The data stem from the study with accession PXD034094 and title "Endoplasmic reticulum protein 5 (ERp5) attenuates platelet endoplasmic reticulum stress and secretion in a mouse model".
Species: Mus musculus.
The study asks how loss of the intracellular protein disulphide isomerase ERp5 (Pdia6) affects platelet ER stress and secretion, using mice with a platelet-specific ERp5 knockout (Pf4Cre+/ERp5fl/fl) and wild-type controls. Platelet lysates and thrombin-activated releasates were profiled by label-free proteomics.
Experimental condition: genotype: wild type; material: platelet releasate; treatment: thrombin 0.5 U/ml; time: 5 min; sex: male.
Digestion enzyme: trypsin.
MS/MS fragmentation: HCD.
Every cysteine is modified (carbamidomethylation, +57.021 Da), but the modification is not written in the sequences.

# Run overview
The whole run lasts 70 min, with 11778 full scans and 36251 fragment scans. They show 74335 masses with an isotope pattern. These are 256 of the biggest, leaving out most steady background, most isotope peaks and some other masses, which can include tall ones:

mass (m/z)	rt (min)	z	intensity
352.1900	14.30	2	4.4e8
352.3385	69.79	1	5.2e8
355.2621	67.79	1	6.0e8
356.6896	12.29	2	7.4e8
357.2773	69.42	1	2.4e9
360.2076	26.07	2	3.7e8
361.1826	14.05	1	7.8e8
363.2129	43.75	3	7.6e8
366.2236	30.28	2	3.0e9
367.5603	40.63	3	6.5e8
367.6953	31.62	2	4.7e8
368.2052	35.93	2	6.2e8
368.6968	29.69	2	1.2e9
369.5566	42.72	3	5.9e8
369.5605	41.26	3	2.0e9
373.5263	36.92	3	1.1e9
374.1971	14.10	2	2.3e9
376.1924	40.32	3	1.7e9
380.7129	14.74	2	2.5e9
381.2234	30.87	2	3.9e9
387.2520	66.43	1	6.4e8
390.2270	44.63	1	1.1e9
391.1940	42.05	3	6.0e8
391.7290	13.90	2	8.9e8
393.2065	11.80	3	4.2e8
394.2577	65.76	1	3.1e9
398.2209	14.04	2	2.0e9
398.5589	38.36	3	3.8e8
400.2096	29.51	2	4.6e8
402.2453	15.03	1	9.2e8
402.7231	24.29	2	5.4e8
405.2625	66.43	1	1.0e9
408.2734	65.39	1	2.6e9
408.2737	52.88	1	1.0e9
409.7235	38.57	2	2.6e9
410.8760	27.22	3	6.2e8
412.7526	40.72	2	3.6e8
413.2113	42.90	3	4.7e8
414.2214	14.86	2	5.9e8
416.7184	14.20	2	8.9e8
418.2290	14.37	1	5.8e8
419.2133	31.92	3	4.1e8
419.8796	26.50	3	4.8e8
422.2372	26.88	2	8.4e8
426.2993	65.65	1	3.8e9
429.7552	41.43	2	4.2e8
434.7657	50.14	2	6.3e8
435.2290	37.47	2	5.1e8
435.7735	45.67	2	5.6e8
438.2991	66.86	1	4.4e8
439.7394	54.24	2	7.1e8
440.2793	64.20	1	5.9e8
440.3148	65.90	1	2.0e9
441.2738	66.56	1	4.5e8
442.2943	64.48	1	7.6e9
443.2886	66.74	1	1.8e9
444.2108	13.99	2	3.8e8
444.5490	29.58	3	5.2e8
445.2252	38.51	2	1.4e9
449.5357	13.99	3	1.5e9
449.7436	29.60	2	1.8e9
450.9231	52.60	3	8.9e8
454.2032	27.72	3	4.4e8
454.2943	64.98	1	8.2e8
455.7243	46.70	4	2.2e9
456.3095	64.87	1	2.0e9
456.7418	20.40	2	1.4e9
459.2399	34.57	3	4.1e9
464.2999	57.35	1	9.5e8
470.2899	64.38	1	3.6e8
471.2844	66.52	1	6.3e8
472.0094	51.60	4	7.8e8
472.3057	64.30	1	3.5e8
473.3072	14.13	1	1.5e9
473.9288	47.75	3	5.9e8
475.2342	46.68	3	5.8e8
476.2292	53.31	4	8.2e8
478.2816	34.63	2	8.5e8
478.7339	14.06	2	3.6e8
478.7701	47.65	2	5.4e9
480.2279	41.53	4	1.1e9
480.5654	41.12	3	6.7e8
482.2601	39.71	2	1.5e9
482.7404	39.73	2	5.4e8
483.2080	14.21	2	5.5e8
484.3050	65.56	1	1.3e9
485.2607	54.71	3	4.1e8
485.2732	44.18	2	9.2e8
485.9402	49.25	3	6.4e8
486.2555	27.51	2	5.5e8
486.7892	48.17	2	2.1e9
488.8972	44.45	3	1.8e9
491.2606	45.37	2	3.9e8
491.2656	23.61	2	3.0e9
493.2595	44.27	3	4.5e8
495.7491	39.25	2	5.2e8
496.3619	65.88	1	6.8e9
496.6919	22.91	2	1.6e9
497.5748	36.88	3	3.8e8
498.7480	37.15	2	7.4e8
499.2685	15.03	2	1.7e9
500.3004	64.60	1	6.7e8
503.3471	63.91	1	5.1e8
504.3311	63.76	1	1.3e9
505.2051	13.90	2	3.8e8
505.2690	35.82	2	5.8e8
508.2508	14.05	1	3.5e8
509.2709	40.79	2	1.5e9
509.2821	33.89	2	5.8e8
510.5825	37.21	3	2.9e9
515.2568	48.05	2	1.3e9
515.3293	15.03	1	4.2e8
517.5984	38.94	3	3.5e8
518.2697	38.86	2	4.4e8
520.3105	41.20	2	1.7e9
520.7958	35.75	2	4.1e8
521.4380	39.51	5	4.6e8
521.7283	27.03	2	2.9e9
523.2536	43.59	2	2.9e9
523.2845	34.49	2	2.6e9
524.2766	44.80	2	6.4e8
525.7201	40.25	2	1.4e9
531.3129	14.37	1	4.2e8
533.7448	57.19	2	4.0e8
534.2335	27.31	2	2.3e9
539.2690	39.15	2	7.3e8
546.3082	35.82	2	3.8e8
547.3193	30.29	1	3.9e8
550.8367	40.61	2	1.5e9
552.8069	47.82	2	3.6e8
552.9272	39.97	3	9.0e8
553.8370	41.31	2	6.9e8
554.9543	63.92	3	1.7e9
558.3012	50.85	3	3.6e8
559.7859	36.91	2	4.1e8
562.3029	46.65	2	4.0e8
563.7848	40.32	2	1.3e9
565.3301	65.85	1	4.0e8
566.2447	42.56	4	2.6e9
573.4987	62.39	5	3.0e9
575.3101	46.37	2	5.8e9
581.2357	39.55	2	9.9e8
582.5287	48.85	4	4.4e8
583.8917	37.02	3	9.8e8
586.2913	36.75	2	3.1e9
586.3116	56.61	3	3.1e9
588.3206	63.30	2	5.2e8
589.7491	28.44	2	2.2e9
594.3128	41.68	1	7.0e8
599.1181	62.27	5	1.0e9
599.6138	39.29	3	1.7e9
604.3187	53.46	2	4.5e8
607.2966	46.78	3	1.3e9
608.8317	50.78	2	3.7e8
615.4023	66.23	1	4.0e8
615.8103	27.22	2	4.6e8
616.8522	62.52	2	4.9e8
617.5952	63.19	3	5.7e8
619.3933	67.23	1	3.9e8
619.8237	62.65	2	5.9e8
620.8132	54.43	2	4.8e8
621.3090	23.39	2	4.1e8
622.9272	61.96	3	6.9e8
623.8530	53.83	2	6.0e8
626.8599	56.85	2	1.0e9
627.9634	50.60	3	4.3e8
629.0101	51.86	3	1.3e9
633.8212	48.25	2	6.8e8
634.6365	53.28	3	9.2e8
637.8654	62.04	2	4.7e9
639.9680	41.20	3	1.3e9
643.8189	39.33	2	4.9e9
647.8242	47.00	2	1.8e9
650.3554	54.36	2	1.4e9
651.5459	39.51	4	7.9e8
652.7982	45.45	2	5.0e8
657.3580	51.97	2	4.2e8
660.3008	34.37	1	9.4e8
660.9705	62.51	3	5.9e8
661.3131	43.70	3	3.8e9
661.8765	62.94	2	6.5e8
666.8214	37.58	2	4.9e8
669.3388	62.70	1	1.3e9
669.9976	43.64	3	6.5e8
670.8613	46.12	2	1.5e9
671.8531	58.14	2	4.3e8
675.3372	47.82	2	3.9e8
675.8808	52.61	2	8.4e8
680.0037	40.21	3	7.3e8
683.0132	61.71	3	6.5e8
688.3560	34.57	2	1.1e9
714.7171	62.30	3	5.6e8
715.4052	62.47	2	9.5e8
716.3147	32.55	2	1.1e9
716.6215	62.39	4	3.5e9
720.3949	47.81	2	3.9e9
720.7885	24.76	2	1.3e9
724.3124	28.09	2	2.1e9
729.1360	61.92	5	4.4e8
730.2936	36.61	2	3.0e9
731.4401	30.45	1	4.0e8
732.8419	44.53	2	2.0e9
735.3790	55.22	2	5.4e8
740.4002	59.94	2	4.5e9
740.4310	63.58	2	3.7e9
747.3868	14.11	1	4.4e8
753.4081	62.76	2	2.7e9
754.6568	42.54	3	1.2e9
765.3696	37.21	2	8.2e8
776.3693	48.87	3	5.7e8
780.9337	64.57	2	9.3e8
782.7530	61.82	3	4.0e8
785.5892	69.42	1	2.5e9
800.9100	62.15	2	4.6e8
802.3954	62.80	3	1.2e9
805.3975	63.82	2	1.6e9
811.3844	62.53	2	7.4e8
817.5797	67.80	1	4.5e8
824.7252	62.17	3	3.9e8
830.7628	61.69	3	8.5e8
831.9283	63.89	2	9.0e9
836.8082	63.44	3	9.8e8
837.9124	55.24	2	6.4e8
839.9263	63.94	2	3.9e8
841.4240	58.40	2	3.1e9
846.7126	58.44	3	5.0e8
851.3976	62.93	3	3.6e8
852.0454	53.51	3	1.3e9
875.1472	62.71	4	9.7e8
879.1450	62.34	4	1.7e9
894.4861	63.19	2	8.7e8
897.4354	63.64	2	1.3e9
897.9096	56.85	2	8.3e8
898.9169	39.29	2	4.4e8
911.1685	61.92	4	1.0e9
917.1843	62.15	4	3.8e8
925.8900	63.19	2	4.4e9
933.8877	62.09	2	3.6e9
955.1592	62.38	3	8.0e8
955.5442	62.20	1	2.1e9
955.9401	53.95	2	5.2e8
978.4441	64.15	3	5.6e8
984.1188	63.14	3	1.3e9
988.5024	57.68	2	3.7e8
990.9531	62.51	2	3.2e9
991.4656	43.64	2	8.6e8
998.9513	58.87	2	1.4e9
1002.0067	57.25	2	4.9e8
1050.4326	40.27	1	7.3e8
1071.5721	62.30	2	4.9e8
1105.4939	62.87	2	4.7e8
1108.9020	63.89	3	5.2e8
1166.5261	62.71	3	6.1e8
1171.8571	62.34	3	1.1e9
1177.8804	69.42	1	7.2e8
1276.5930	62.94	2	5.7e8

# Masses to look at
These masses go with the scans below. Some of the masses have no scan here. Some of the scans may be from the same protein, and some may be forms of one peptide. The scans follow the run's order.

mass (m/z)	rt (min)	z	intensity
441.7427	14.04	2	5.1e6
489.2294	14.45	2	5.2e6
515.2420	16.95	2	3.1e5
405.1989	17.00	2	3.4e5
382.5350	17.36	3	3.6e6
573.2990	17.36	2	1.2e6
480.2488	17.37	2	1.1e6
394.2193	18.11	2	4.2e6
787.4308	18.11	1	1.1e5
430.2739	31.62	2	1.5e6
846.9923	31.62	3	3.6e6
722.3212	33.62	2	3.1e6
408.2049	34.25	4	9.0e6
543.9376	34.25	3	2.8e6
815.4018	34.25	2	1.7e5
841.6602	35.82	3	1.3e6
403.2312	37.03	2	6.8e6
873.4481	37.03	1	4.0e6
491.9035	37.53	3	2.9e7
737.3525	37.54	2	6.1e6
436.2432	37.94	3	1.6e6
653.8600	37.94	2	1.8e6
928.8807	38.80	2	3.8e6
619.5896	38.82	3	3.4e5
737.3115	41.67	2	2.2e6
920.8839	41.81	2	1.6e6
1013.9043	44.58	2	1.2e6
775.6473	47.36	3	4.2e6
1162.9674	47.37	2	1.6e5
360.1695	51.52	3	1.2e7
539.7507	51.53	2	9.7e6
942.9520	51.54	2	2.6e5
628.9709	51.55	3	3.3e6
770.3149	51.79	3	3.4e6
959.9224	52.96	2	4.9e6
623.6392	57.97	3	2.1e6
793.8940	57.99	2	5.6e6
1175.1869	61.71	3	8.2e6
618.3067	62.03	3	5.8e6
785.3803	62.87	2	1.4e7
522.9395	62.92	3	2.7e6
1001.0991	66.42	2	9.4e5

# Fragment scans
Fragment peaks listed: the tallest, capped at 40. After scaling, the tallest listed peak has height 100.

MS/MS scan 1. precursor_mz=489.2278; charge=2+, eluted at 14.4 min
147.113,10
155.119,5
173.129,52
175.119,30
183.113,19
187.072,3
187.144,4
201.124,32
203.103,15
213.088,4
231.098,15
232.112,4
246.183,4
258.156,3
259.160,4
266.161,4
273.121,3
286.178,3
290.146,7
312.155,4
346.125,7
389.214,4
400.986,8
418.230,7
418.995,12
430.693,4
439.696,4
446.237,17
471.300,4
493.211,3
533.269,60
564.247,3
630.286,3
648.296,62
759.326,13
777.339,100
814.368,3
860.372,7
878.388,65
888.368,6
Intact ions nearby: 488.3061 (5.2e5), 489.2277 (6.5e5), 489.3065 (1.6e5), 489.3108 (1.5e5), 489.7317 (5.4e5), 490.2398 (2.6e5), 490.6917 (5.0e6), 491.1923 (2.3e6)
Fragment ions:
173.129 → a2
175.119 → y1
183.113 → b2-H2O
201.124 → b2
203.103 → int TE-CO
213.088 → int TE-H2O
231.098 → int TE
273.121 → y2-NH3
290.146 → y2
312.155 → b3-H2O
346.125 → int TED
389.214 → y3
430.693 → y8-H2O++
439.696 → y8++
446.237 → y4
533.269 → y5
630.286 → y6-H2O
648.296 → y6
759.326 → y7-H2O
777.339 → y7
860.372 → y8-H2O
878.388 → y8
Rank 1: VTEDSGVDR (prob. 99%)

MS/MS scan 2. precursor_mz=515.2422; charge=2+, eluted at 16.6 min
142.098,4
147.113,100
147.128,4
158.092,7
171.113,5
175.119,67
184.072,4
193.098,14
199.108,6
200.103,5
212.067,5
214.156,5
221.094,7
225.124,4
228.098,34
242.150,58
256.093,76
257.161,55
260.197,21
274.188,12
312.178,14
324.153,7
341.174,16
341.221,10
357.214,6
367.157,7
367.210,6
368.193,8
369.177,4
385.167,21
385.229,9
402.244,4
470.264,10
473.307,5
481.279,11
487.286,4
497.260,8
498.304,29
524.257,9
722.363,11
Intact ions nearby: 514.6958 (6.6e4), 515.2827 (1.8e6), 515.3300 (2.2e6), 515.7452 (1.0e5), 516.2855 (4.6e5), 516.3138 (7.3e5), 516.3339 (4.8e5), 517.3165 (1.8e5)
Fragment ions:
158.092 → y1-NH3
175.119 → y1
193.098 → a2
221.094 → b2
312.178 → y2
524.257 → y4
722.363 → y6
Rank 1: GYSPTPDHR (prob. 98%)

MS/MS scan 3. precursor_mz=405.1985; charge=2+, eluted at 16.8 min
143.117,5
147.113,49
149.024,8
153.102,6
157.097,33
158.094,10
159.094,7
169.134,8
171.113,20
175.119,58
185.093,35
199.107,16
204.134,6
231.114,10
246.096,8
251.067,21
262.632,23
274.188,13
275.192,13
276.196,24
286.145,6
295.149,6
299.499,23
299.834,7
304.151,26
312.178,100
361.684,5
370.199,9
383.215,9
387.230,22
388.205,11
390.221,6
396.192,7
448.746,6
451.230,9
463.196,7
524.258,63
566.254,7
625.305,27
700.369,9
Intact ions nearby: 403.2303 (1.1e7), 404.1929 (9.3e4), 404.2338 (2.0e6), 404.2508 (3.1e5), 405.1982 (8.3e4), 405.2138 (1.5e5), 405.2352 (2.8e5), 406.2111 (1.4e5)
Relative to scan 2, this peptide measures about 220.09 Da lighter. The peaks in common include that scan's y1, y2 and y4.
Fragment ions:
157.097 → a2
158.094 → y1-NH3
171.113 → int PT-CO
175.119 → y1
185.093 → b2
199.107 → int PT
262.632 → y4++
295.149 → y2-NH3
304.151 → y5-H2O++
312.178 → y2
361.684 → y6++
396.192 → precursor-H2O++
524.258 → y4
625.305 → y5
Rank 1: SPTPDHR (prob. 98%)

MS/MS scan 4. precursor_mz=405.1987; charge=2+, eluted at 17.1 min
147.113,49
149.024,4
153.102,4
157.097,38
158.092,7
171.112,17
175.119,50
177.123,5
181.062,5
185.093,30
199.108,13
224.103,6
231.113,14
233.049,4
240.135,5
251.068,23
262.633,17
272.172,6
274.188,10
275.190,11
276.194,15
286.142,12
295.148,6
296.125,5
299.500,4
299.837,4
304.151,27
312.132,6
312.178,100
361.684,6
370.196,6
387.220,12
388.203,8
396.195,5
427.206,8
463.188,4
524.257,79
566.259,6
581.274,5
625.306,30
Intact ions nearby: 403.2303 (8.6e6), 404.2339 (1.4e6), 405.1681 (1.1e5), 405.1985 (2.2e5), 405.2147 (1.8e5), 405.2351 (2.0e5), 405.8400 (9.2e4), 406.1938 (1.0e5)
Same precursor as scan 3 and at about the same time. The peaks in common include scan 3's b2, y1, y2, y4, y4++, y5 and y6++.
Fragment ions:
157.097 → a2
158.092 → y1-NH3
171.112 → int PT-CO
175.119 → y1
185.093 → b2
199.108 → int PT
262.633 → y4++
286.142 → b3
295.148 → y2-NH3
304.151 → y5-H2O++
312.178 → y2
361.684 → y6++
396.195 → precursor-H2O++
427.206 → y3
524.257 → y4
625.306 → y5
Rank 1: SPTPDHR (prob. 99%)

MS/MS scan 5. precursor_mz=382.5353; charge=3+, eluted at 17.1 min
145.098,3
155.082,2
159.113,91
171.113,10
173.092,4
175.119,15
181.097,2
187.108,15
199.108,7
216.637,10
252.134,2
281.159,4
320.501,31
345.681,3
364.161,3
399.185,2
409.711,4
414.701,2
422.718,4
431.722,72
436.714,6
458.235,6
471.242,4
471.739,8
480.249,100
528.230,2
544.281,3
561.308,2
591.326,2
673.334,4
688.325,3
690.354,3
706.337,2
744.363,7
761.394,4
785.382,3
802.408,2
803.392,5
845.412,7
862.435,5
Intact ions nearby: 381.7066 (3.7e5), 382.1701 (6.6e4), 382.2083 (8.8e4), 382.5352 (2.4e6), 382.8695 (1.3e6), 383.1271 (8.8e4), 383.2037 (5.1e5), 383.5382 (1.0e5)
Fragment ions:
145.098 → int TA-CO
155.082 → int TA-H2O
159.113 → a2
171.113 → int PT-CO
173.092 → int TA
175.119 → y1
181.097 → int PT-H2O
187.108 → b2
199.108 → int PT
216.637 → y3++
281.159 → y4++
320.501 → y8+++
345.681 → y5++
399.185 → int PTAE
422.718 → y7-H2O++
431.722 → y7++
471.242 → y8-H2O++
471.739 → y8-NH3++
480.249 → y8++
528.230 → int PTAEE
544.281 → y4-NH3
561.308 → y4
690.354 → y5
744.363 → y6-NH3
761.394 → y6
845.412 → y7-NH3
862.435 → y7
Rank 1: SVPTAEETRR (prob. 99%)

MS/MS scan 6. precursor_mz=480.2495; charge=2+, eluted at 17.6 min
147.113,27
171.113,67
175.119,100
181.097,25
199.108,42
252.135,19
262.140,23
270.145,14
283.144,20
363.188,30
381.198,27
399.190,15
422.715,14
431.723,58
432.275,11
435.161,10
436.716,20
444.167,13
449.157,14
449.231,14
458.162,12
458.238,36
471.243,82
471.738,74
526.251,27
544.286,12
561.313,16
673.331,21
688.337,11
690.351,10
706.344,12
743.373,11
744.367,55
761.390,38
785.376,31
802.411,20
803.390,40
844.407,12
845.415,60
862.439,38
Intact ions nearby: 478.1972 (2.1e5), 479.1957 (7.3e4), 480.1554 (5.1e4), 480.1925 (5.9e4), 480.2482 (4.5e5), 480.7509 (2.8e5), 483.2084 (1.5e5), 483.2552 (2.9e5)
Compared with scan 5, the neutral mass is about 186.10 Da lighter. The two peak together, so the shorter may have broken off the longer in the ion source. Recurring here: scan 5's y1, y4, y5, y6, y7 and y7++.
Fragment ions:
171.113 → a2
175.119 → y1
181.097 → b2-H2O
199.108 → b2
252.135 → b3-H2O
270.145 → b3
381.198 → y6++
399.190 → b4
422.715 → y7-H2O++
431.723 → y7++
471.243 → precursor-H2O++
471.738 → precursor-NH3++
544.286 → y4-NH3
561.313 → y4
673.331 → y5-NH3
690.351 → y5
743.373 → y6-H2O
744.367 → y6-NH3
761.390 → y6
785.376 → b7
845.415 → y7-NH3
862.439 → y7
Rank 1: PTAEETRR (prob. 99%)

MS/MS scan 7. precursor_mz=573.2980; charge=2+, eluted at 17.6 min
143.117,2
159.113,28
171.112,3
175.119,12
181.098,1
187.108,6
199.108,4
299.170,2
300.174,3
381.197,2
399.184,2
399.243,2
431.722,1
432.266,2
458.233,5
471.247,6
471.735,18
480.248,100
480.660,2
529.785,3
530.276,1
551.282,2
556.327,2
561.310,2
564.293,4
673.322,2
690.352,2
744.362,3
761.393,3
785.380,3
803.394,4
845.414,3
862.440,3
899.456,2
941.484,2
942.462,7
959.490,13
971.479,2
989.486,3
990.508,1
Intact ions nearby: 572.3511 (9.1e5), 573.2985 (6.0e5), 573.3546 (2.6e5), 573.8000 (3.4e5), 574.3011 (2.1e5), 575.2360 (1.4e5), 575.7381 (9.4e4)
The same neutral mass as scan 5, at another charge and at about the same time. The peaks in common include that scan's b2, y1, y4, y5, y6, y7, y7++ and y8++.
Fragment ions:
159.113 → a2
171.112 → int PT-CO
175.119 → y1
181.098 → int PT-H2O
187.108 → b2
199.108 → int PT
381.197 → y6++
399.184 → int PTAE
431.722 → y7++
432.266 → y3
471.247 → y8-H2O++
471.735 → y8-NH3++
480.248 → y8++
529.785 → y9++
561.310 → y4
564.293 → precursor-H2O++
673.322 → y5-NH3
690.352 → y5
744.362 → y6-NH3
761.393 → y6
845.414 → y7-NH3
862.440 → y7
941.484 → y8-H2O
942.462 → y8-NH3
959.490 → y8
971.479 → b9
Rank 1: SVPTAEETRR (prob. 99%)

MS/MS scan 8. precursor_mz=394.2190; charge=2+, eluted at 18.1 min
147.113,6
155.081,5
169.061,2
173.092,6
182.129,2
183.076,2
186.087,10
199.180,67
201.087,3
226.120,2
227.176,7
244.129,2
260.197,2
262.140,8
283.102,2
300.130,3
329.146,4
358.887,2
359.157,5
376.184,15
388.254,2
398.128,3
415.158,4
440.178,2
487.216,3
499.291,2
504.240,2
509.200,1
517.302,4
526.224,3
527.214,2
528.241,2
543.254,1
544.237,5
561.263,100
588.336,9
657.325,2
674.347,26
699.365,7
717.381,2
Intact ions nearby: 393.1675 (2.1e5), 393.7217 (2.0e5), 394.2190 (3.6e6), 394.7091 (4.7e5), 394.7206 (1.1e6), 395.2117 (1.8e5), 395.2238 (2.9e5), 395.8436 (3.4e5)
Fragment ions:
147.113 → y1
186.087 → int GQ
199.180 → a2
227.176 → b2
244.129 → y2-H2O
262.140 → y2
300.130 → int GQN
359.157 → y3-NH3
376.184 → y3
415.158 → int GQND
487.216 → y4-NH3
504.240 → y4
543.254 → y5-H2O
544.237 → y5-NH3
561.263 → y5
657.325 → y6-NH3
674.347 → y6
Rank 1: LIGQNDK (prob. 99%)

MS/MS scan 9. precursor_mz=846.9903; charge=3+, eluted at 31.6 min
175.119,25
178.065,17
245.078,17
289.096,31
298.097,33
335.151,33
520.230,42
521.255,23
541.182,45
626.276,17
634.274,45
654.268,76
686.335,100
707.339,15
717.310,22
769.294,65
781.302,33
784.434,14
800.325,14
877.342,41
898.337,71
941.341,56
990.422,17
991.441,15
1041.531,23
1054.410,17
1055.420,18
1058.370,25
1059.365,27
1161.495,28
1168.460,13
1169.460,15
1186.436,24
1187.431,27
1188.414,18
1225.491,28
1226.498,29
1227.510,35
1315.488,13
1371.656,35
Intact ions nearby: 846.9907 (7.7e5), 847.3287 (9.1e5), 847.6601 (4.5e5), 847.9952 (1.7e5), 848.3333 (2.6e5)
Fragment ions:
175.119 → y1
245.078 → int DE
289.096 → int CQ
298.097 → b2
335.151 → y2
520.230 → y4
541.182 → b4
626.276 → a5
634.274 → y5
654.268 → b5
717.310 → y6-CH4SO
769.294 → b6
781.302 → y6
877.342 → y7-CH4SO
898.337 → b7
941.341 → y7
990.422 → y8-CH4SO
1058.370 → b8
1059.365 → b8 isotope
1161.495 → y10-CH4SO
1168.460 → y9
1169.460 → y9 isotope
1186.436 → b9
1187.431 → b9 isotope
1225.491 → y10
1226.498 → y10 isotope
1227.510 → y10 2nd isotope
Rank 1: HCQDIDECQQGNLCM(ox)NGQCR (prob. 99%)

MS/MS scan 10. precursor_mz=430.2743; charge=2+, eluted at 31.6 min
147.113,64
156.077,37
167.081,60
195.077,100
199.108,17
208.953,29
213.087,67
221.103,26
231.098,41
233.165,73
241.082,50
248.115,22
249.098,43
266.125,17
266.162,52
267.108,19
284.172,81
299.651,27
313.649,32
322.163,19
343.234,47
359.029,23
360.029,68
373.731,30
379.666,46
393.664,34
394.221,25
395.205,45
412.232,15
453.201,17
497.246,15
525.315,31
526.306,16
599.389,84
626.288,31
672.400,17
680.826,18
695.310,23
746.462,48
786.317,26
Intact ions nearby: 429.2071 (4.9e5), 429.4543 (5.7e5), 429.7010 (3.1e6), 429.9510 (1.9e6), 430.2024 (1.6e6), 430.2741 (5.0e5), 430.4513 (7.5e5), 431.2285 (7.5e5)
Fragment ions:
147.113 → y1
233.165 → a2
343.234 → y3
373.731 → y7++
599.389 → y6
746.462 → y7
Rank 1: LFGAKPVK (prob. 95%)

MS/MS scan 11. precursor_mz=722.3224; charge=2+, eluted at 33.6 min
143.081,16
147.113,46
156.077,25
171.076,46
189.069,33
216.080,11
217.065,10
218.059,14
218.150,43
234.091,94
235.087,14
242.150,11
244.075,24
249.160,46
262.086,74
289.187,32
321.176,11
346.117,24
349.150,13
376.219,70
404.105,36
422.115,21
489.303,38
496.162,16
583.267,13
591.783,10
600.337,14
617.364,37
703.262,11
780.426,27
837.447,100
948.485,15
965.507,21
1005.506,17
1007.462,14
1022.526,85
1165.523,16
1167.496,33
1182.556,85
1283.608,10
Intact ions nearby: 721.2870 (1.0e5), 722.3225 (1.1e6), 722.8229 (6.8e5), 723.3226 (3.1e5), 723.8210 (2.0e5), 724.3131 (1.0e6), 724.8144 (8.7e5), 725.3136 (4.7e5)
Fragment ions:
143.081 → int AA
147.113 → y1
218.059 → int CG
218.150 → y2
234.091 → a2
242.150 → int QL
244.075 → b2-H2O
262.086 → b2
289.187 → y3
346.117 → int CGQ
349.150 → int QGY
376.219 → y4
404.105 → b3-H2O
422.115 → b3
489.303 → y5
583.267 → y11-NH3++
591.783 → y11++
600.337 → y6-NH3
617.364 → y6
780.426 → y7
837.447 → y8
948.485 → y9-NH3
965.507 → y9
1005.506 → y10-NH3
1022.526 → y10
1165.523 → y11-NH3
1182.556 → y11
1283.608 → y12
Rank 1: CTCGQGYQLSAAK (prob. 99%)

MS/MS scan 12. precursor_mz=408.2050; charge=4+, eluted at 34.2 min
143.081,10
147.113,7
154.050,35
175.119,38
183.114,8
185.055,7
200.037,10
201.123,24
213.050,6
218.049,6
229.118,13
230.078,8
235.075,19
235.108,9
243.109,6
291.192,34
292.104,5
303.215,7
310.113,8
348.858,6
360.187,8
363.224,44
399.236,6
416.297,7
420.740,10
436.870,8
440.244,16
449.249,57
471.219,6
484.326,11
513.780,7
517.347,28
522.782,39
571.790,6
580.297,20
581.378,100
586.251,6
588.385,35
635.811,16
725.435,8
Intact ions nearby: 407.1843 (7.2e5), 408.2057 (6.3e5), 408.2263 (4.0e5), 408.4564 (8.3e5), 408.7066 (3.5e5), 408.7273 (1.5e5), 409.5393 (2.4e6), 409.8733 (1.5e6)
Fragment ions:
175.119 → y1
201.123 → a2
229.118 → b2
230.078 → int DN
243.109 → int NQ
303.215 → y2
310.113 → int GDH
348.858 → y9+++
363.224 → y6++
416.297 → y3
420.740 → y7++
440.244 → y8-H2O++
449.249 → y8++
471.219 → b4
513.780 → y9-H2O++
517.347 → y4
522.782 → y9++
571.790 → y10-NH3++
580.297 → y10++
586.251 → b5
588.385 → y5
635.811 → y11-NH3++
725.435 → y6
Rank 1: LDNQDFGDHATLKR (prob. 99%)

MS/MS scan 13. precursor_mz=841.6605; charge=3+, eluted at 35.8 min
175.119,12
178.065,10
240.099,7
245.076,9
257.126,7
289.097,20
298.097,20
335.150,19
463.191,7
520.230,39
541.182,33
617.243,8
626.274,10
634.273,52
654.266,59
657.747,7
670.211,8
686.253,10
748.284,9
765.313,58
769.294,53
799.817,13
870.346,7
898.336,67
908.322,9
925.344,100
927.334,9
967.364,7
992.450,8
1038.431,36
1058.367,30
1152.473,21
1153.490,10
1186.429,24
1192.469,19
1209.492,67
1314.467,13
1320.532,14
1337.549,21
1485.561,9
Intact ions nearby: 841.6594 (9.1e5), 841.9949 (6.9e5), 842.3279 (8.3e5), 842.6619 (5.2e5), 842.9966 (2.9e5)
Against scan 9, this peptide measures about 15.99 Da lighter. Shared peaks include scan 9's b6, b7, b8, b9, y1, y2, y4 and y5. Shifted by that mass: scan 9's y6 to 765.313, y7 to 925.344, y9 to 1152.473, y10 to 1209.492.
Fragment ions:
175.119 → y1
245.076 → int DE
257.126 → int QQ
289.097 → int CQ
298.097 → b2
335.150 → y2
520.230 → y4
541.182 → b4
617.243 → y5-NH3
626.274 → a5
634.273 → y5
654.266 → b5
657.747 → b10++
686.253 → b11++
748.284 → y6-NH3
765.313 → y6
769.294 → b6
799.817 → b13++
870.346 → a7
898.336 → b7
908.322 → y7-NH3
925.344 → y7
1038.431 → y8
1058.367 → b8
1152.473 → y9
1186.429 → b9
1192.469 → y10-NH3
1209.492 → y10
1320.532 → y11-NH3
1337.549 → y11
1485.561 → b12
Rank 1: HCQDIDECQQGNLCMNGQCR (prob. 99%)

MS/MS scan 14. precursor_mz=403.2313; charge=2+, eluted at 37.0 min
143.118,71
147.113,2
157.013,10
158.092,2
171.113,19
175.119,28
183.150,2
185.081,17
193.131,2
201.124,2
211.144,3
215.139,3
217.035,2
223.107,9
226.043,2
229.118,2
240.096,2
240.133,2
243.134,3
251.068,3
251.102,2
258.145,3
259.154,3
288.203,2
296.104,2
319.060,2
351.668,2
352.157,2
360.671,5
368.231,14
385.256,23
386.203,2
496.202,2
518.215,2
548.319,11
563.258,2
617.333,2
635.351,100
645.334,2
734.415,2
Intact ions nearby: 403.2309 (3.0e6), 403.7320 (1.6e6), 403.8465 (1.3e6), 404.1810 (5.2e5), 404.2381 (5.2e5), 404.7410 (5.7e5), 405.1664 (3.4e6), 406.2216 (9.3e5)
Fragment ions:
143.118 → a2
158.092 → y1-NH3
171.113 → b2
175.119 → y1
183.150 → int PL-CO
211.144 → int PL
223.107 → int SY-CO
240.133 → b3-H2O
251.102 → int SY
258.145 → b3
288.203 → y2
368.231 → y3-NH3
385.256 → y3
548.319 → y4
635.351 → y5
734.415 → y6
Rank 1: AVSYPLR (prob. 99%)

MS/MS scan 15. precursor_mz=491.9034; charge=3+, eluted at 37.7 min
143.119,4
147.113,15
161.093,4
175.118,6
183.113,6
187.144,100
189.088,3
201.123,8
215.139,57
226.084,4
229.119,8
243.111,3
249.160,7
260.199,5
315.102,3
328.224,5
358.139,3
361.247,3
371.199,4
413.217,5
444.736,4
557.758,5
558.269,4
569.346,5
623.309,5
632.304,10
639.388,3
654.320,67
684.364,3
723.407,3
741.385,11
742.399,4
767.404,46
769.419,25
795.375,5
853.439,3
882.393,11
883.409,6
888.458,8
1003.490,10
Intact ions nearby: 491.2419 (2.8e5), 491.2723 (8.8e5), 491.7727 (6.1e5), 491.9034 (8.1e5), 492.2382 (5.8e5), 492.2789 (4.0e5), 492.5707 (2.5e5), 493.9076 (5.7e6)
Compared with scan 12, this peptide measures about 156.10 Da lighter. Recurring here: that scan's b2. Shifted by that mass, divided by the ion's charge: scan 12's y2 to 147.113 (y1 here), y3 to 260.199 (y2 here), y4 to 361.247 (y3 here), y6 to 569.346 (y5 here), y8++ to 371.199 (y7++ here).
Fragment ions:
147.113 → y1
201.123 → a2
229.119 → b2
260.199 → y2
361.247 → y3
371.199 → y7++
444.736 → y8++
557.758 → y10-NH3++
569.346 → y5
684.364 → y6
741.385 → y7
888.458 → y8
1003.490 → y9
Rank 1: LDNQDFGDHATLK (prob. 99%)

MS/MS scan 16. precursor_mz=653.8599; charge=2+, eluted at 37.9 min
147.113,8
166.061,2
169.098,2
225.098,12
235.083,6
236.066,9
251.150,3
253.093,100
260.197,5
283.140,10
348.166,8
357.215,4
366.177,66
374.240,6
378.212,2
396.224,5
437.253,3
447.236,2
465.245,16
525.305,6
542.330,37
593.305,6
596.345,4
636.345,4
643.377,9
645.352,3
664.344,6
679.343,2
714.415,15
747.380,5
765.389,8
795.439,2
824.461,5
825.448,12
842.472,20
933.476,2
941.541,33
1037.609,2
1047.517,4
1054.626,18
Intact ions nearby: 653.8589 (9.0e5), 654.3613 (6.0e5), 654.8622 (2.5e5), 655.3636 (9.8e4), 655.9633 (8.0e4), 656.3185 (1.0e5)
Fragment ions:
147.113 → y1
169.098 → int PA
225.098 → a2
235.083 → b2-H2O
251.150 → int HL
253.093 → b2
260.197 → y2
283.140 → int PAN
348.166 → b3-H2O
357.215 → y3-NH3
366.177 → b3
374.240 → y3
396.224 → int PANL
437.253 → a4
447.236 → b4-H2O
465.245 → b4
525.305 → y5-NH3
542.330 → y5
593.305 → b5
596.345 → y11++
636.345 → a6
643.377 → y6
645.352 → precursor-NH3++
664.344 → b6
714.415 → y7
747.380 → b7-H2O
765.389 → b7
824.461 → y8-H2O
825.448 → y8-NH3
842.472 → y8
933.476 → b9
941.541 → y9
1047.517 → b10
1054.626 → y10
Rank 1: DHLVQATPANLK (prob. 99%)

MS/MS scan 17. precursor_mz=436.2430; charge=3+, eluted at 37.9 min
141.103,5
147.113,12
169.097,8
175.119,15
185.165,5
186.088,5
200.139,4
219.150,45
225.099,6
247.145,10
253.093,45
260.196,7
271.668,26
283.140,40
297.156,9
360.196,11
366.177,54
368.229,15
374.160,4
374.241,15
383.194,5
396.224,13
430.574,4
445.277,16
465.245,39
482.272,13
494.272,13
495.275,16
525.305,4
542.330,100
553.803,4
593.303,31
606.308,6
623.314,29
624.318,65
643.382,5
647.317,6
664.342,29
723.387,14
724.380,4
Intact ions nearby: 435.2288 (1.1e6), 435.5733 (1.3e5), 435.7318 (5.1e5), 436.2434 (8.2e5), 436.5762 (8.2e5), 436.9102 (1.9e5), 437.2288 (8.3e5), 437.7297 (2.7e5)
Same neutral mass as scan 16, at another charge and at about the same time. Shared peaks include that scan's b4, b5, b6, y1, y2, y3, y5 and y6.
Fragment ions:
141.103 → int PA-CO
147.113 → y1
169.097 → int PA
186.088 → int AN
225.099 → a2
253.093 → b2
260.196 → y2
271.668 → y5++
283.140 → int PAN
297.156 → b5++
366.177 → b3
374.241 → y3
383.194 → b7++
396.224 → int PANL
445.277 → y4
465.245 → b4
525.305 → y5-NH3
542.330 → y5
593.303 → b5
643.382 → y6
647.317 → b6-NH3
664.342 → b6
Rank 1: DHLVQATPANLK (prob. 99%)

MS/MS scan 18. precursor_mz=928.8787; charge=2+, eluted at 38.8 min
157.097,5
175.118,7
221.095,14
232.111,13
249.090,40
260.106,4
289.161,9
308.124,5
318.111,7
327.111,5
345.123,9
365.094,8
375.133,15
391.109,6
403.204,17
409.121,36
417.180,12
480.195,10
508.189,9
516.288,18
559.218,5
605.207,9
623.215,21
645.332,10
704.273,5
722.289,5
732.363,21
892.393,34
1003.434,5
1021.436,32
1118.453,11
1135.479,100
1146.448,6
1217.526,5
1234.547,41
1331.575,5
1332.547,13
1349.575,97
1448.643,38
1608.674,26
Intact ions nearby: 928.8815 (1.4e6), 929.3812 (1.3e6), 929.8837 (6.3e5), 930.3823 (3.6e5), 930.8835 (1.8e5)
Fragment ions:
175.118 → y1
221.095 → a2
232.111 → int CV-CO
249.090 → b2
260.106 → int CV
289.161 → y2
345.123 → b3-CH4SO
375.133 → int CVD
391.109 → b3-H2O
403.204 → y3
409.121 → b3
480.195 → a4
508.189 → b4
516.288 → y4
559.218 → b5-CH4SO
605.207 → b5-H2O
623.215 → b5
645.332 → y5
704.273 → b6-H2O
722.289 → b6
732.363 → y6
892.393 → y7
1003.434 → y8-H2O
1021.436 → y8
1118.453 → y9-NH3
1135.479 → y9
1217.526 → y10-NH3
1234.547 → y10
1331.575 → y11-H2O
1332.547 → y11-NH3
1349.575 → y11
1448.643 → y12
1608.674 → y13
Rank 1: M(ox)TCVDVNECSELNNR (prob. 99%)

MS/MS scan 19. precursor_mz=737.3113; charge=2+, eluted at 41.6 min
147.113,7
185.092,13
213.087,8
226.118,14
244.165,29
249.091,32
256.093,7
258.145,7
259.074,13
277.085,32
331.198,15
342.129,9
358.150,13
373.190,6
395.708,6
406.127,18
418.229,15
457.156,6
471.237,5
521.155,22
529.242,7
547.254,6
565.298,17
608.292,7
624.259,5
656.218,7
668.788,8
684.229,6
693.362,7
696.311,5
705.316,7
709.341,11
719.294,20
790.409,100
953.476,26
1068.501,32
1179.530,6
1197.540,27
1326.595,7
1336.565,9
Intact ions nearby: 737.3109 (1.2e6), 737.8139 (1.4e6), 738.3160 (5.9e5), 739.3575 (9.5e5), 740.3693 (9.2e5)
Fragment ions:
147.113 → y1
185.092 → int SP
213.087 → b2-CH4SO
226.118 → int PQ
244.165 → y2
249.091 → a2
259.074 → b2-H2O
277.085 → b2
331.198 → y3
342.129 → b3-CH4SO
373.190 → int PQF
395.708 → y7++
406.127 → b3
418.229 → y4
457.156 → b4-CH4SO
521.155 → b4
547.254 → int PQFSS
565.298 → y5
693.362 → y6
705.316 → precursor-CH4SO++
790.409 → y7
953.476 → y8
1068.501 → y9
1179.530 → y10-H2O
1197.540 → y10
1326.595 → y11
Rank 1: M(ox)EEDYPQFSSPK (prob. 99%)

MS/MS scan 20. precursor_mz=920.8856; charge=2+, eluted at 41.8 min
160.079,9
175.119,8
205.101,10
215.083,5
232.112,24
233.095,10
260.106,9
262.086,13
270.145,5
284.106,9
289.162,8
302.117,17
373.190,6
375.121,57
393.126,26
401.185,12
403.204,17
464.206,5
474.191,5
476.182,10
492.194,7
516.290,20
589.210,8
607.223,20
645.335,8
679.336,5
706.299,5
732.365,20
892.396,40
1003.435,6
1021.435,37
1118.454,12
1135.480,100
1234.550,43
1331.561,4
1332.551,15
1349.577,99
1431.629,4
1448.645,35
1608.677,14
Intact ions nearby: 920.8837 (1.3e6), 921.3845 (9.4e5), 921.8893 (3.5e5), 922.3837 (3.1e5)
Compared with scan 18, this peptide measures about 15.99 Da lighter. Recurring here: scan 18's y6, y7, y8, y9, y10, y11, y12 and y13. Shifted by that mass: that scan's b3 to 393.126, b4 to 492.194, b5 to 607.223.
Fragment ions:
175.119 → y1
205.101 → a2
215.083 → b2-H2O
232.112 → int CV-CO
233.095 → b2
260.106 → int CV
262.086 → int TC
289.162 → y2
393.126 → b3
403.204 → y3
476.182 → int TCVD
492.194 → b4
516.290 → y4
589.210 → b5-H2O
607.223 → b5
645.335 → y5
732.365 → y6
892.396 → y7
1003.435 → y8-H2O
1021.435 → y8
1118.454 → y9-NH3
1135.480 → y9
1234.550 → y10
1331.561 → y11-H2O
1332.551 → y11-NH3
1349.577 → y11
1431.629 → y12-NH3
1448.645 → y12
1608.677 → y13
Rank 1: MTCVDVNECSELNNR (prob. 99%)

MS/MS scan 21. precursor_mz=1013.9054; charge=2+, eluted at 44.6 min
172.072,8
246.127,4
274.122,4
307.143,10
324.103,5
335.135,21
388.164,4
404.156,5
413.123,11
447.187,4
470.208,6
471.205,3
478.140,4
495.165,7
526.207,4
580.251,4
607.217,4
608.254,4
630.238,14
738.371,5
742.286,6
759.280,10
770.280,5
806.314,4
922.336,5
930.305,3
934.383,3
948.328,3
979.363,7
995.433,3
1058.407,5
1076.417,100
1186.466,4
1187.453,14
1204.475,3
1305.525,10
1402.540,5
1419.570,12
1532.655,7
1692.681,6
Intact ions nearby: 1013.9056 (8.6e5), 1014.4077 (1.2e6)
Fragment ions:
172.072 → b2
246.127 → int CL-CO
274.122 → int CL
307.143 → y2
324.103 → int YC
335.135 → b3
388.164 → int CLN
447.187 → int PGYE
470.208 → y3
478.140 → b4-NH3
495.165 → b4
580.251 → a5
607.217 → int PGYEC
608.254 → b5
630.238 → y4
759.280 → y5
770.280 → int PGYECY
806.314 → b7-NH3
922.336 → y6
979.363 → y7
1058.407 → y8-H2O
1076.417 → y8
1186.466 → y9-H2O
1187.453 → y9-NH3
1204.475 → y9
1305.525 → y10
1402.540 → y11-NH3
1419.570 → y11
1532.655 → y12
1692.681 → y13
Rank 1: NGYCLNTQPGYECYCK (prob. 99%)

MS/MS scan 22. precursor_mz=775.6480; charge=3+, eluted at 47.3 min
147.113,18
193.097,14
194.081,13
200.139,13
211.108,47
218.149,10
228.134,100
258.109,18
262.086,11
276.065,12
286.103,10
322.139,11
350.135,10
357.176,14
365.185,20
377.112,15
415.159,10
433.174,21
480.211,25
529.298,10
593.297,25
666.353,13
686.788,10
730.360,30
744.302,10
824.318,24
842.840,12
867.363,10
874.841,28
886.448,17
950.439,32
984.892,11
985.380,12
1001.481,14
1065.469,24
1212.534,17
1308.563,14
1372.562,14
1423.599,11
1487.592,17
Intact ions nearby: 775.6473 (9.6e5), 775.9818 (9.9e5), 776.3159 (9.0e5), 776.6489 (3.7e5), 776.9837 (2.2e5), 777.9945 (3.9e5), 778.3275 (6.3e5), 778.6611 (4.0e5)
Fragment ions:
147.113 → y1
200.139 → a2
211.108 → b2-NH3
218.149 → y2
228.134 → b2
258.109 → int QE
262.086 → int TC
276.065 → int CD
322.139 → int GYT
350.135 → int EGY
357.176 → b3
365.185 → y3
377.112 → int TCD
480.211 → y4
529.298 → y5-CH4SO
593.297 → y5
666.353 → y6-CH4SO
686.788 → y11++
730.360 → y6
744.302 → y12++
824.318 → y13++
842.840 → y14-CH4SO++
874.841 → y14++
950.439 → y8
984.892 → y16++
1065.469 → y9
1212.534 → y10
1308.563 → y11-CH4SO
1372.562 → y11
1423.599 → y12-CH4SO
1487.592 → y12
Rank 1: VQEGYTCDCFDGYHLDM(ox)AK (prob. 99%)

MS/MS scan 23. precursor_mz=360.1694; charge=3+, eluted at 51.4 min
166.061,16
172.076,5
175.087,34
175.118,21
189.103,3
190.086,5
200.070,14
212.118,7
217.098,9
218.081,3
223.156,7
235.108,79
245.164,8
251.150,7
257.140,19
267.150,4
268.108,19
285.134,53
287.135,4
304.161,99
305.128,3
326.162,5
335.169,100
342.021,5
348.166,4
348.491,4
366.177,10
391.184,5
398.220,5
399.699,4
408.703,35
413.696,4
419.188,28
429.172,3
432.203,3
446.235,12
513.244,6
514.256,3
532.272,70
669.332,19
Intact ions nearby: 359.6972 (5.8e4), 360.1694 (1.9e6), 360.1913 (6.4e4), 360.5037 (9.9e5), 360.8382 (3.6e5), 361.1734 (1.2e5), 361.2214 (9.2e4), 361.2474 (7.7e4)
Fragment ions:
175.118 → y1
223.156 → int HL-CO
235.108 → a2
251.150 → int HL
257.140 → int FH-CO
285.134 → int FH
287.135 → y2-NH3
304.161 → y2
326.162 → y5-H2O++
335.169 → y5++
366.177 → int HLD
398.220 → int FHL
399.699 → y6-H2O++
408.703 → y6++
419.188 → y3
432.203 → int FFH
513.244 → int FHLD
514.256 → y4-H2O
532.272 → y4
669.332 → y5
Rank 1: DFFHLDER (prob. 99%)

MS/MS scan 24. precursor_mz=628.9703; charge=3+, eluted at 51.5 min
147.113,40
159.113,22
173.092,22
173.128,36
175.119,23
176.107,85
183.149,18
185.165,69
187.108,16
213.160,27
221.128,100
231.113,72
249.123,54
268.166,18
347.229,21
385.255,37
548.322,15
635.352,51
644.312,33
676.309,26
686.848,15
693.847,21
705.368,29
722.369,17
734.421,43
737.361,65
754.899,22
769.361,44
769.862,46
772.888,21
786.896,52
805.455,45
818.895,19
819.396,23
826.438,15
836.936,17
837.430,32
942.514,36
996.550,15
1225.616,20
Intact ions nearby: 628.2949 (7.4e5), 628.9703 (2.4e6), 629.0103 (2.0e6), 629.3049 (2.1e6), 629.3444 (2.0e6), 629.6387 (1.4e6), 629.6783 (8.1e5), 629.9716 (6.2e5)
Against scan 14, this peptide measures about 1079.44 Da heavier. Recurring here: that scan's y1, y3, y4, y5 and y6.
Fragment ions:
159.113 → int VS-CO
175.119 → y1
187.108 → int VS
221.128 → a2
231.113 → b2-H2O
249.123 → b2
385.255 → y3
548.322 → y4
635.352 → y5
644.312 → y11-CH4SO++
676.309 → y11++
734.421 → y6
737.361 → y13-CH4SO++
769.361 → y13++
769.862 → y13++ isotope
786.896 → y14-CH4SO++
805.455 → y7
818.895 → y14++
819.396 → y14++ isotope
942.514 → y8
Rank 1: FTVSVDM(ox)M(ox)HAVSYPLR (prob. 99%)
Likely interfering peptide: KVITAFNDGLNHLDSLK, charge 3, m/z 629.01; its peaks: y1 147.113, y3 347.229, y7 826.438, y9 996.550, y11 1225.616

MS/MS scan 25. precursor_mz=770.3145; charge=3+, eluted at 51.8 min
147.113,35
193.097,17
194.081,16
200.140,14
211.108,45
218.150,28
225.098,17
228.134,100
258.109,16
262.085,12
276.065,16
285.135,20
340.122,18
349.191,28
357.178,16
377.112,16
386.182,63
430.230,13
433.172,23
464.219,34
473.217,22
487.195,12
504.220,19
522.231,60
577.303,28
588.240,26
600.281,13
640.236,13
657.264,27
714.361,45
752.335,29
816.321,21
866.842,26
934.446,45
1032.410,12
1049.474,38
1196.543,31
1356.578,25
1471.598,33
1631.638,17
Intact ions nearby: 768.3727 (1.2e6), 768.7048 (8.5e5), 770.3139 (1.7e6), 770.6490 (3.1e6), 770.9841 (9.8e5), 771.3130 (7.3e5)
Compared with scan 22, the neutral mass is about 16.00 Da lighter. The peaks in common include that scan's b2, b3, y1 and y2. Shifted by that mass: that scan's y3 to 349.191, y4 to 464.219, y5 to 577.303, y6 to 714.361, y8 to 934.446.
Fragment ions:
147.113 → y1
200.140 → a2
211.108 → b2-NH3
218.150 → y2
228.134 → b2
258.109 → int QE
262.085 → int TC
276.065 → int CD
349.191 → y3
357.178 → b3
377.112 → int TCD
464.219 → y4
577.303 → y5
714.361 → y6
816.321 → y13++
866.842 → y14++
934.446 → y8
1032.410 → y17-H2O++
1049.474 → y9
1196.543 → y10
1356.578 → y11
1471.598 → y12
1631.638 → y13
Rank 1: VQEGYTCDCFDGYHLDMAK (prob. 99%)

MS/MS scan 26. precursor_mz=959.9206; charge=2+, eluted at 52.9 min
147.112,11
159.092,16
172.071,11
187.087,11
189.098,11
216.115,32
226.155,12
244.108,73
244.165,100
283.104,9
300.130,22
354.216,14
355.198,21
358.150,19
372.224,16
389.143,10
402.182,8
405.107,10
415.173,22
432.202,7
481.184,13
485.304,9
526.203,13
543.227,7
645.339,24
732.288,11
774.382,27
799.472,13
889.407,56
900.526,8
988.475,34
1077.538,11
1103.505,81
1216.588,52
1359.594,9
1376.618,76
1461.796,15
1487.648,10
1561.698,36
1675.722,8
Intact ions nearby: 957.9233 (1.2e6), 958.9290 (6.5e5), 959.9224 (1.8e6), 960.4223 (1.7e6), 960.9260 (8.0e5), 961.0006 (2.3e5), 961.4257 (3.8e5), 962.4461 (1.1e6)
Fragment ions:
147.112 → y1
159.092 → imm(W)
172.071 → int NG
216.115 → a2
226.155 → y2-H2O
244.108 → b2
244.165 → y2
300.130 → int NGQ
354.216 → y3-H2O
355.198 → y3-NH3
358.150 → b3
372.224 → y3
402.182 → int QCL
405.107 → int DEC
415.173 → b4
485.304 → y4
526.203 → b5-NH3
543.227 → b5
645.339 → y5
774.382 → y6
889.407 → y7
988.475 → y8
1103.505 → y9
1216.588 → y10
1359.594 → y11-NH3
1376.618 → y11
1487.648 → y12-NH3
1561.698 → y13
Rank 1: GWNGQCLDVDECLQPK (prob. 99%)

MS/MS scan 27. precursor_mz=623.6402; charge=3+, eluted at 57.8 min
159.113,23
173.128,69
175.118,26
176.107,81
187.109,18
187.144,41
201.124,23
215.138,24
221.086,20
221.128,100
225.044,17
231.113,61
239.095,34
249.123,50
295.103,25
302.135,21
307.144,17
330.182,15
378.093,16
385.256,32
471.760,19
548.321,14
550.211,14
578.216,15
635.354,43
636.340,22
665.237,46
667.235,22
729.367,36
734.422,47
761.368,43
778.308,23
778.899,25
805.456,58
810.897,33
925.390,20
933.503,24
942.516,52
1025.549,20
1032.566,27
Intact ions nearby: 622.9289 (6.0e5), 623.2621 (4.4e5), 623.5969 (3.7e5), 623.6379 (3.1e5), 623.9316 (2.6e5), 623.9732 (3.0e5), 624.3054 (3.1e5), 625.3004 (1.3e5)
Relative to scan 24, this peptide measures about 15.99 Da lighter. Shared peaks include scan 24's b2, y1, y3, y4, y5, y6, y7 and y8. Moved by the same mass, divided by the ion's charge: scan 24's y13++ to 761.368, y14++ to 810.897.
Fragment ions:
159.113 → int VS-CO
173.128 → int TV-CO
175.118 → y1
187.109 → int VS
201.124 → int TV
221.128 → a2
231.113 → b2-H2O
249.123 → b2
302.135 → int SVD
330.182 → b3-H2O
385.256 → y3
471.760 → y8++
548.321 → y4
635.354 → y5
729.367 → y13-CH4SO++
734.422 → y6
761.368 → y13++
778.899 → y14-CH4SO++
805.456 → y7
810.897 → y14++
942.516 → y8
Rank 1: FTVSVDM(ox)MHAVSYPLR (prob. 55%); or FTVSVDMM(ox)HAVSYPLR (prob. 40%)
These differ only in where the modification sits.

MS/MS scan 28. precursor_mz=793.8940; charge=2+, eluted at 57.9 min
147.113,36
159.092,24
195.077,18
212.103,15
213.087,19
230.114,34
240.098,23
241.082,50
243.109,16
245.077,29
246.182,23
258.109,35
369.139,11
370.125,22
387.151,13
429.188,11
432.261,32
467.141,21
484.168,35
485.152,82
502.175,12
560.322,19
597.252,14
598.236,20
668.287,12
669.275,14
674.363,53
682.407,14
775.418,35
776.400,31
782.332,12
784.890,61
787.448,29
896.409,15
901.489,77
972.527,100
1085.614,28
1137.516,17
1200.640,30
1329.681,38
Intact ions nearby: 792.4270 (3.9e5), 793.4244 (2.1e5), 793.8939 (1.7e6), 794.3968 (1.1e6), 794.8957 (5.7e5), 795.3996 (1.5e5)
Fragment ions:
147.113 → y1
159.092 → imm(W)
230.114 → a2
240.098 → b2-H2O
241.082 → b2-NH3
243.109 → int NQ
245.077 → int ED
246.182 → y2
258.109 → b2
369.139 → b3-H2O
370.125 → b3-NH3
387.151 → b3
429.188 → int NQW
432.261 → y3
484.168 → b4-H2O
485.152 → b4-NH3
502.175 → b4
560.322 → y4
597.252 → b5-H2O
598.236 → b5-NH3
668.287 → b6-H2O
669.275 → b6-NH3
674.363 → y5
782.332 → b7-H2O
784.890 → precursor-H2O++
787.448 → y6
896.409 → b8-NH3
901.489 → y7
972.527 → y8
1085.614 → y9
1137.516 → b10-H2O
1200.640 → y10
1329.681 → y11
Rank 1: QEEDLANINQWVK (prob. 99%)

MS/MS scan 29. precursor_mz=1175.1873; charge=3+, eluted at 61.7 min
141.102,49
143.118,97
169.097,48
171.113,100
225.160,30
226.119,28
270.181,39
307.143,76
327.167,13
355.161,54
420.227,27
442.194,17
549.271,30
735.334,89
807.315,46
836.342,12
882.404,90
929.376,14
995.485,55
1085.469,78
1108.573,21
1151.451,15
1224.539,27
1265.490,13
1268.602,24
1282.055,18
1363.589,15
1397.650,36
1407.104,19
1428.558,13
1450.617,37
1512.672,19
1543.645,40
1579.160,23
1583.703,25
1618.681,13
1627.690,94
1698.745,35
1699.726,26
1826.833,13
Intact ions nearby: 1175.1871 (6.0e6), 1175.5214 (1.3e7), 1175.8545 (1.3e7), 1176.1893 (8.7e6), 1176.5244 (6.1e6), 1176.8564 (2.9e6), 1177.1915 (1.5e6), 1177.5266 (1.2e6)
Fragment ions:
141.102 → int PA-CO
143.118 → a2
169.097 → int PA
171.113 → b2
226.119 → int PAG
270.181 → b3
307.143 → y2
355.161 → int PAGE
420.227 → y3
442.194 → int PAGES
549.271 → y4
735.334 → y6
882.404 → y7
995.485 → y8
1085.469 → y29+++
1108.573 → y9
1224.539 → y21++
1268.602 → y10
1282.055 → y22++
1363.589 → y23++
1397.650 → y11
1407.104 → y24++
1450.617 → y25++
1512.672 → y12
1543.645 → y27++
1579.160 → y28++
1583.703 → y13
1618.681 → y29-H2O++
1627.690 → y29++
1698.745 → y14
1826.833 → y15
Rank 1: GLVPAGESSYDTGGENYKDADECLLFGEEICK (prob. 99%)

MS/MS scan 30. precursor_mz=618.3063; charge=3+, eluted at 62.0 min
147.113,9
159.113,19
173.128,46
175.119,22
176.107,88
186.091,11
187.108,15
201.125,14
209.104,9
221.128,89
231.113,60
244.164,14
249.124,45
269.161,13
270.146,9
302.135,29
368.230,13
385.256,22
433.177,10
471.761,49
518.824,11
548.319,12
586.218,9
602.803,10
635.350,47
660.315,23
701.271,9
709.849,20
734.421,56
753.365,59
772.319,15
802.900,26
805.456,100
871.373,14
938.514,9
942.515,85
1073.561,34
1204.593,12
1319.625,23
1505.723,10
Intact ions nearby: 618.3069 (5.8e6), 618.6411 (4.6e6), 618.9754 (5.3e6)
Compared with scan 24, the neutral mass is about 31.99 Da lighter. Recurring here: that scan's b2, y1, y3, y4, y5, y6, y7 and y8. Shifted by that mass, divided by the ion's charge: scan 24's y11++ to 660.315, y13++ to 753.365, y14++ to 802.900.
Fragment ions:
159.113 → int VS-CO
173.128 → int TV-CO
175.119 → y1
187.108 → int VS
201.125 → int TV
209.104 → int HA
221.128 → a2
231.113 → b2-H2O
249.124 → b2
302.135 → int SVD
368.230 → y3-NH3
385.256 → y3
433.177 → int SVDM
471.761 → y8++
548.319 → y4
602.803 → y10++
635.350 → y5
660.315 → y11++
709.849 → y12++
734.421 → y6
753.365 → y13++
802.900 → y14++
805.456 → y7
942.515 → y8
1073.561 → y9
1204.593 → y10
1319.625 → y11
1505.723 → y13
Rank 1: FTVSVDMMHAVSYPLR (prob. 99%)

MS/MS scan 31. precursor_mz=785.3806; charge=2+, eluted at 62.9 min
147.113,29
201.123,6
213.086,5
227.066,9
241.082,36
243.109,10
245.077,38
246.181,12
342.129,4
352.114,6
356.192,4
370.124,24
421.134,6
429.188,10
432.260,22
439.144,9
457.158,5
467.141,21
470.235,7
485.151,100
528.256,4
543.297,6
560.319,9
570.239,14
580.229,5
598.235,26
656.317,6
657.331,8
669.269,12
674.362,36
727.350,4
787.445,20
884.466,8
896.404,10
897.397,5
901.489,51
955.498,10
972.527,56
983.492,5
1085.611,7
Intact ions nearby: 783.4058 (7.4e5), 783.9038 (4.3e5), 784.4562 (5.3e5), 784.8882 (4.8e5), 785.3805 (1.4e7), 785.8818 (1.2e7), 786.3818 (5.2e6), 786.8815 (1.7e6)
Relative to scan 28, the neutral mass is about 17.03 Da lighter. Shared peaks include that scan's y2, y3, y4, y5, y6, y7, y8 and y9. Moved by the same mass: scan 28's b2 to 241.082, b3 to 370.124, b4 to 485.151.
Fragment ions:
147.113 → y1
213.086 → a2
227.066 → int ED-H2O
241.082 → b2
243.109 → int NQ
245.077 → int ED
246.181 → y2
342.129 → a3
352.114 → b3-H2O
356.192 → int INQ
370.124 → b3
429.188 → int NQW
432.260 → y3
457.158 → a4
467.141 → b4-H2O
470.235 → int NINQ
485.151 → b4
528.256 → int NQWV
543.297 → y4-NH3
560.319 → y4
570.239 → a5
580.229 → b5-H2O
598.235 → b5
657.331 → y5-NH3
669.269 → b6
674.362 → y5
787.445 → y6
884.466 → y7-NH3
896.404 → b8
901.489 → y7
955.498 → y8-NH3
972.527 → y8
1085.611 → y9
Rank 1: (pyro)-QEEDLANINQWVK (prob. 99%)

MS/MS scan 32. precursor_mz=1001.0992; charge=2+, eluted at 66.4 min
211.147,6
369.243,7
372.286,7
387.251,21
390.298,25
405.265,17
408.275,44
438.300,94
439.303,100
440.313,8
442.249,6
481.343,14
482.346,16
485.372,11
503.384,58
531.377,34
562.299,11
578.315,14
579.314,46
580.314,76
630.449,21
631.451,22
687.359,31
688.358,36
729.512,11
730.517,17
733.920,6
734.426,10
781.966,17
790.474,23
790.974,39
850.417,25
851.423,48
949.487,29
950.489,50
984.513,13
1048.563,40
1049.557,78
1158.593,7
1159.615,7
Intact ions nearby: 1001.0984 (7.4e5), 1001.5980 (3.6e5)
Fragment ions: none
Rank 1: unknown

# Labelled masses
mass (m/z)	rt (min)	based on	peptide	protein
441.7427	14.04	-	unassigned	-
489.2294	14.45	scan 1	VTEDSGVDR	Ltbp1
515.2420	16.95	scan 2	GYSPTPDHR	Ltbp1
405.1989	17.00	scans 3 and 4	SPTPDHR	Ltbp1
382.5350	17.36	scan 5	SVPTAEETRR	Serpinf2
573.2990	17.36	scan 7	SVPTAEETRR	Serpinf2
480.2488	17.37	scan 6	PTAEETRR	Serpinf2
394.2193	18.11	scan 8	LIGQNDK	Serpinf2
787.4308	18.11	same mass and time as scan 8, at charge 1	LIGQNDK	Serpinf2
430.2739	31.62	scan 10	LFGAKPVK	Serpinf2
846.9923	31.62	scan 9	HCQDIDECQQGNLCM(ox)NGQCR	Ltbp1
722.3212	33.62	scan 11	CTCGQGYQLSAAK	Ltbp1
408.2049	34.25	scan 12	LDNQDFGDHATLKR	Serpinf2
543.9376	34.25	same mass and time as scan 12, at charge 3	LDNQDFGDHATLKR	Serpinf2
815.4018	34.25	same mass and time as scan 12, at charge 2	LDNQDFGDHATLKR	Serpinf2
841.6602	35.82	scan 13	HCQDIDECQQGNLCMNGQCR	Ltbp1
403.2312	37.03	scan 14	AVSYPLR	Serpinf2
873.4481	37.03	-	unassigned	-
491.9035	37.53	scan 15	LDNQDFGDHATLK	Serpinf2
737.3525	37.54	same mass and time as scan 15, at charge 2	LDNQDFGDHATLK	Serpinf2
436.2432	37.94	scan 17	DHLVQATPANLK	Itih3
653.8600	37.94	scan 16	DHLVQATPANLK	Itih3
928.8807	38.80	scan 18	M(ox)TCVDVNECSELNNR	Ltbp1
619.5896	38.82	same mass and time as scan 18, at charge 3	M(ox)TCVDVNECSELNNR	Ltbp1
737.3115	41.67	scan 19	M(ox)EEDYPQFSSPK	Serpinf2
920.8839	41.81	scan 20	MTCVDVNECSELNNR	Ltbp1
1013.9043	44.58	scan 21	NGYCLNTQPGYECYCK	Ltbp1
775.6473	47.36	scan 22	VQEGYTCDCFDGYHLDM(ox)AK	Ltbp1
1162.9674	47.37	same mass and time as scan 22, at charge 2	VQEGYTCDCFDGYHLDM(ox)AK	Ltbp1
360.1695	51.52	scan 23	DFFHLDER	Serpinf2
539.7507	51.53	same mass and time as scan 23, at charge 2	DFFHLDER	Serpinf2
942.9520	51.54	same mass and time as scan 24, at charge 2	FTVSVDM(ox)M(ox)HAVSYPLR	Serpinf2
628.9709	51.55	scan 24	FTVSVDM(ox)M(ox)HAVSYPLR	Serpinf2
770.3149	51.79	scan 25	VQEGYTCDCFDGYHLDMAK	Ltbp1
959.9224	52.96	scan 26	GWNGQCLDVDECLQPK	Ltbp1
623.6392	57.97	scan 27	FTVSVDM(ox)MHAVSYPLR (site uncertain)	Serpinf2
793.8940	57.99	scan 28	QEEDLANINQWVK	Serpinf2
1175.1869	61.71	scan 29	GLVPAGESSYDTGGENYKDADECLLFGEEICK	Ltbp1
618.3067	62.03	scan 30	FTVSVDMMHAVSYPLR	Serpinf2
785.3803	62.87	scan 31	(pyro)-QEEDLANINQWVK	Serpinf2
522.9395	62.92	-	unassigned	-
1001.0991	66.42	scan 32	unassigned	-

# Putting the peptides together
- Scans 1, 2, 3, 4, 9, 11, 13, 18, 20, 21, 22, 25, 26 and 29: 10 peptides of Latent-transforming growth factor beta-binding protein 1 (Ltbp1, Q8CG19). These scans cover residues 1023-1038, 1059-1087, 1095-1107, 1323-1331, 1397-1444 and 1630-1663 of its 1712 residues.
- Scans 5, 6, 7, 8, 10, 12, 14, 15, 19, 23, 24, 27, 28, 30 and 31: 11 peptides of Alpha-2-antiplasmin (Serpinf2, Q61247). These scans cover residues 52-65, 72-81, 185-192, 197-209, 253-276, 455-461 and 480-491 of its 491 residues.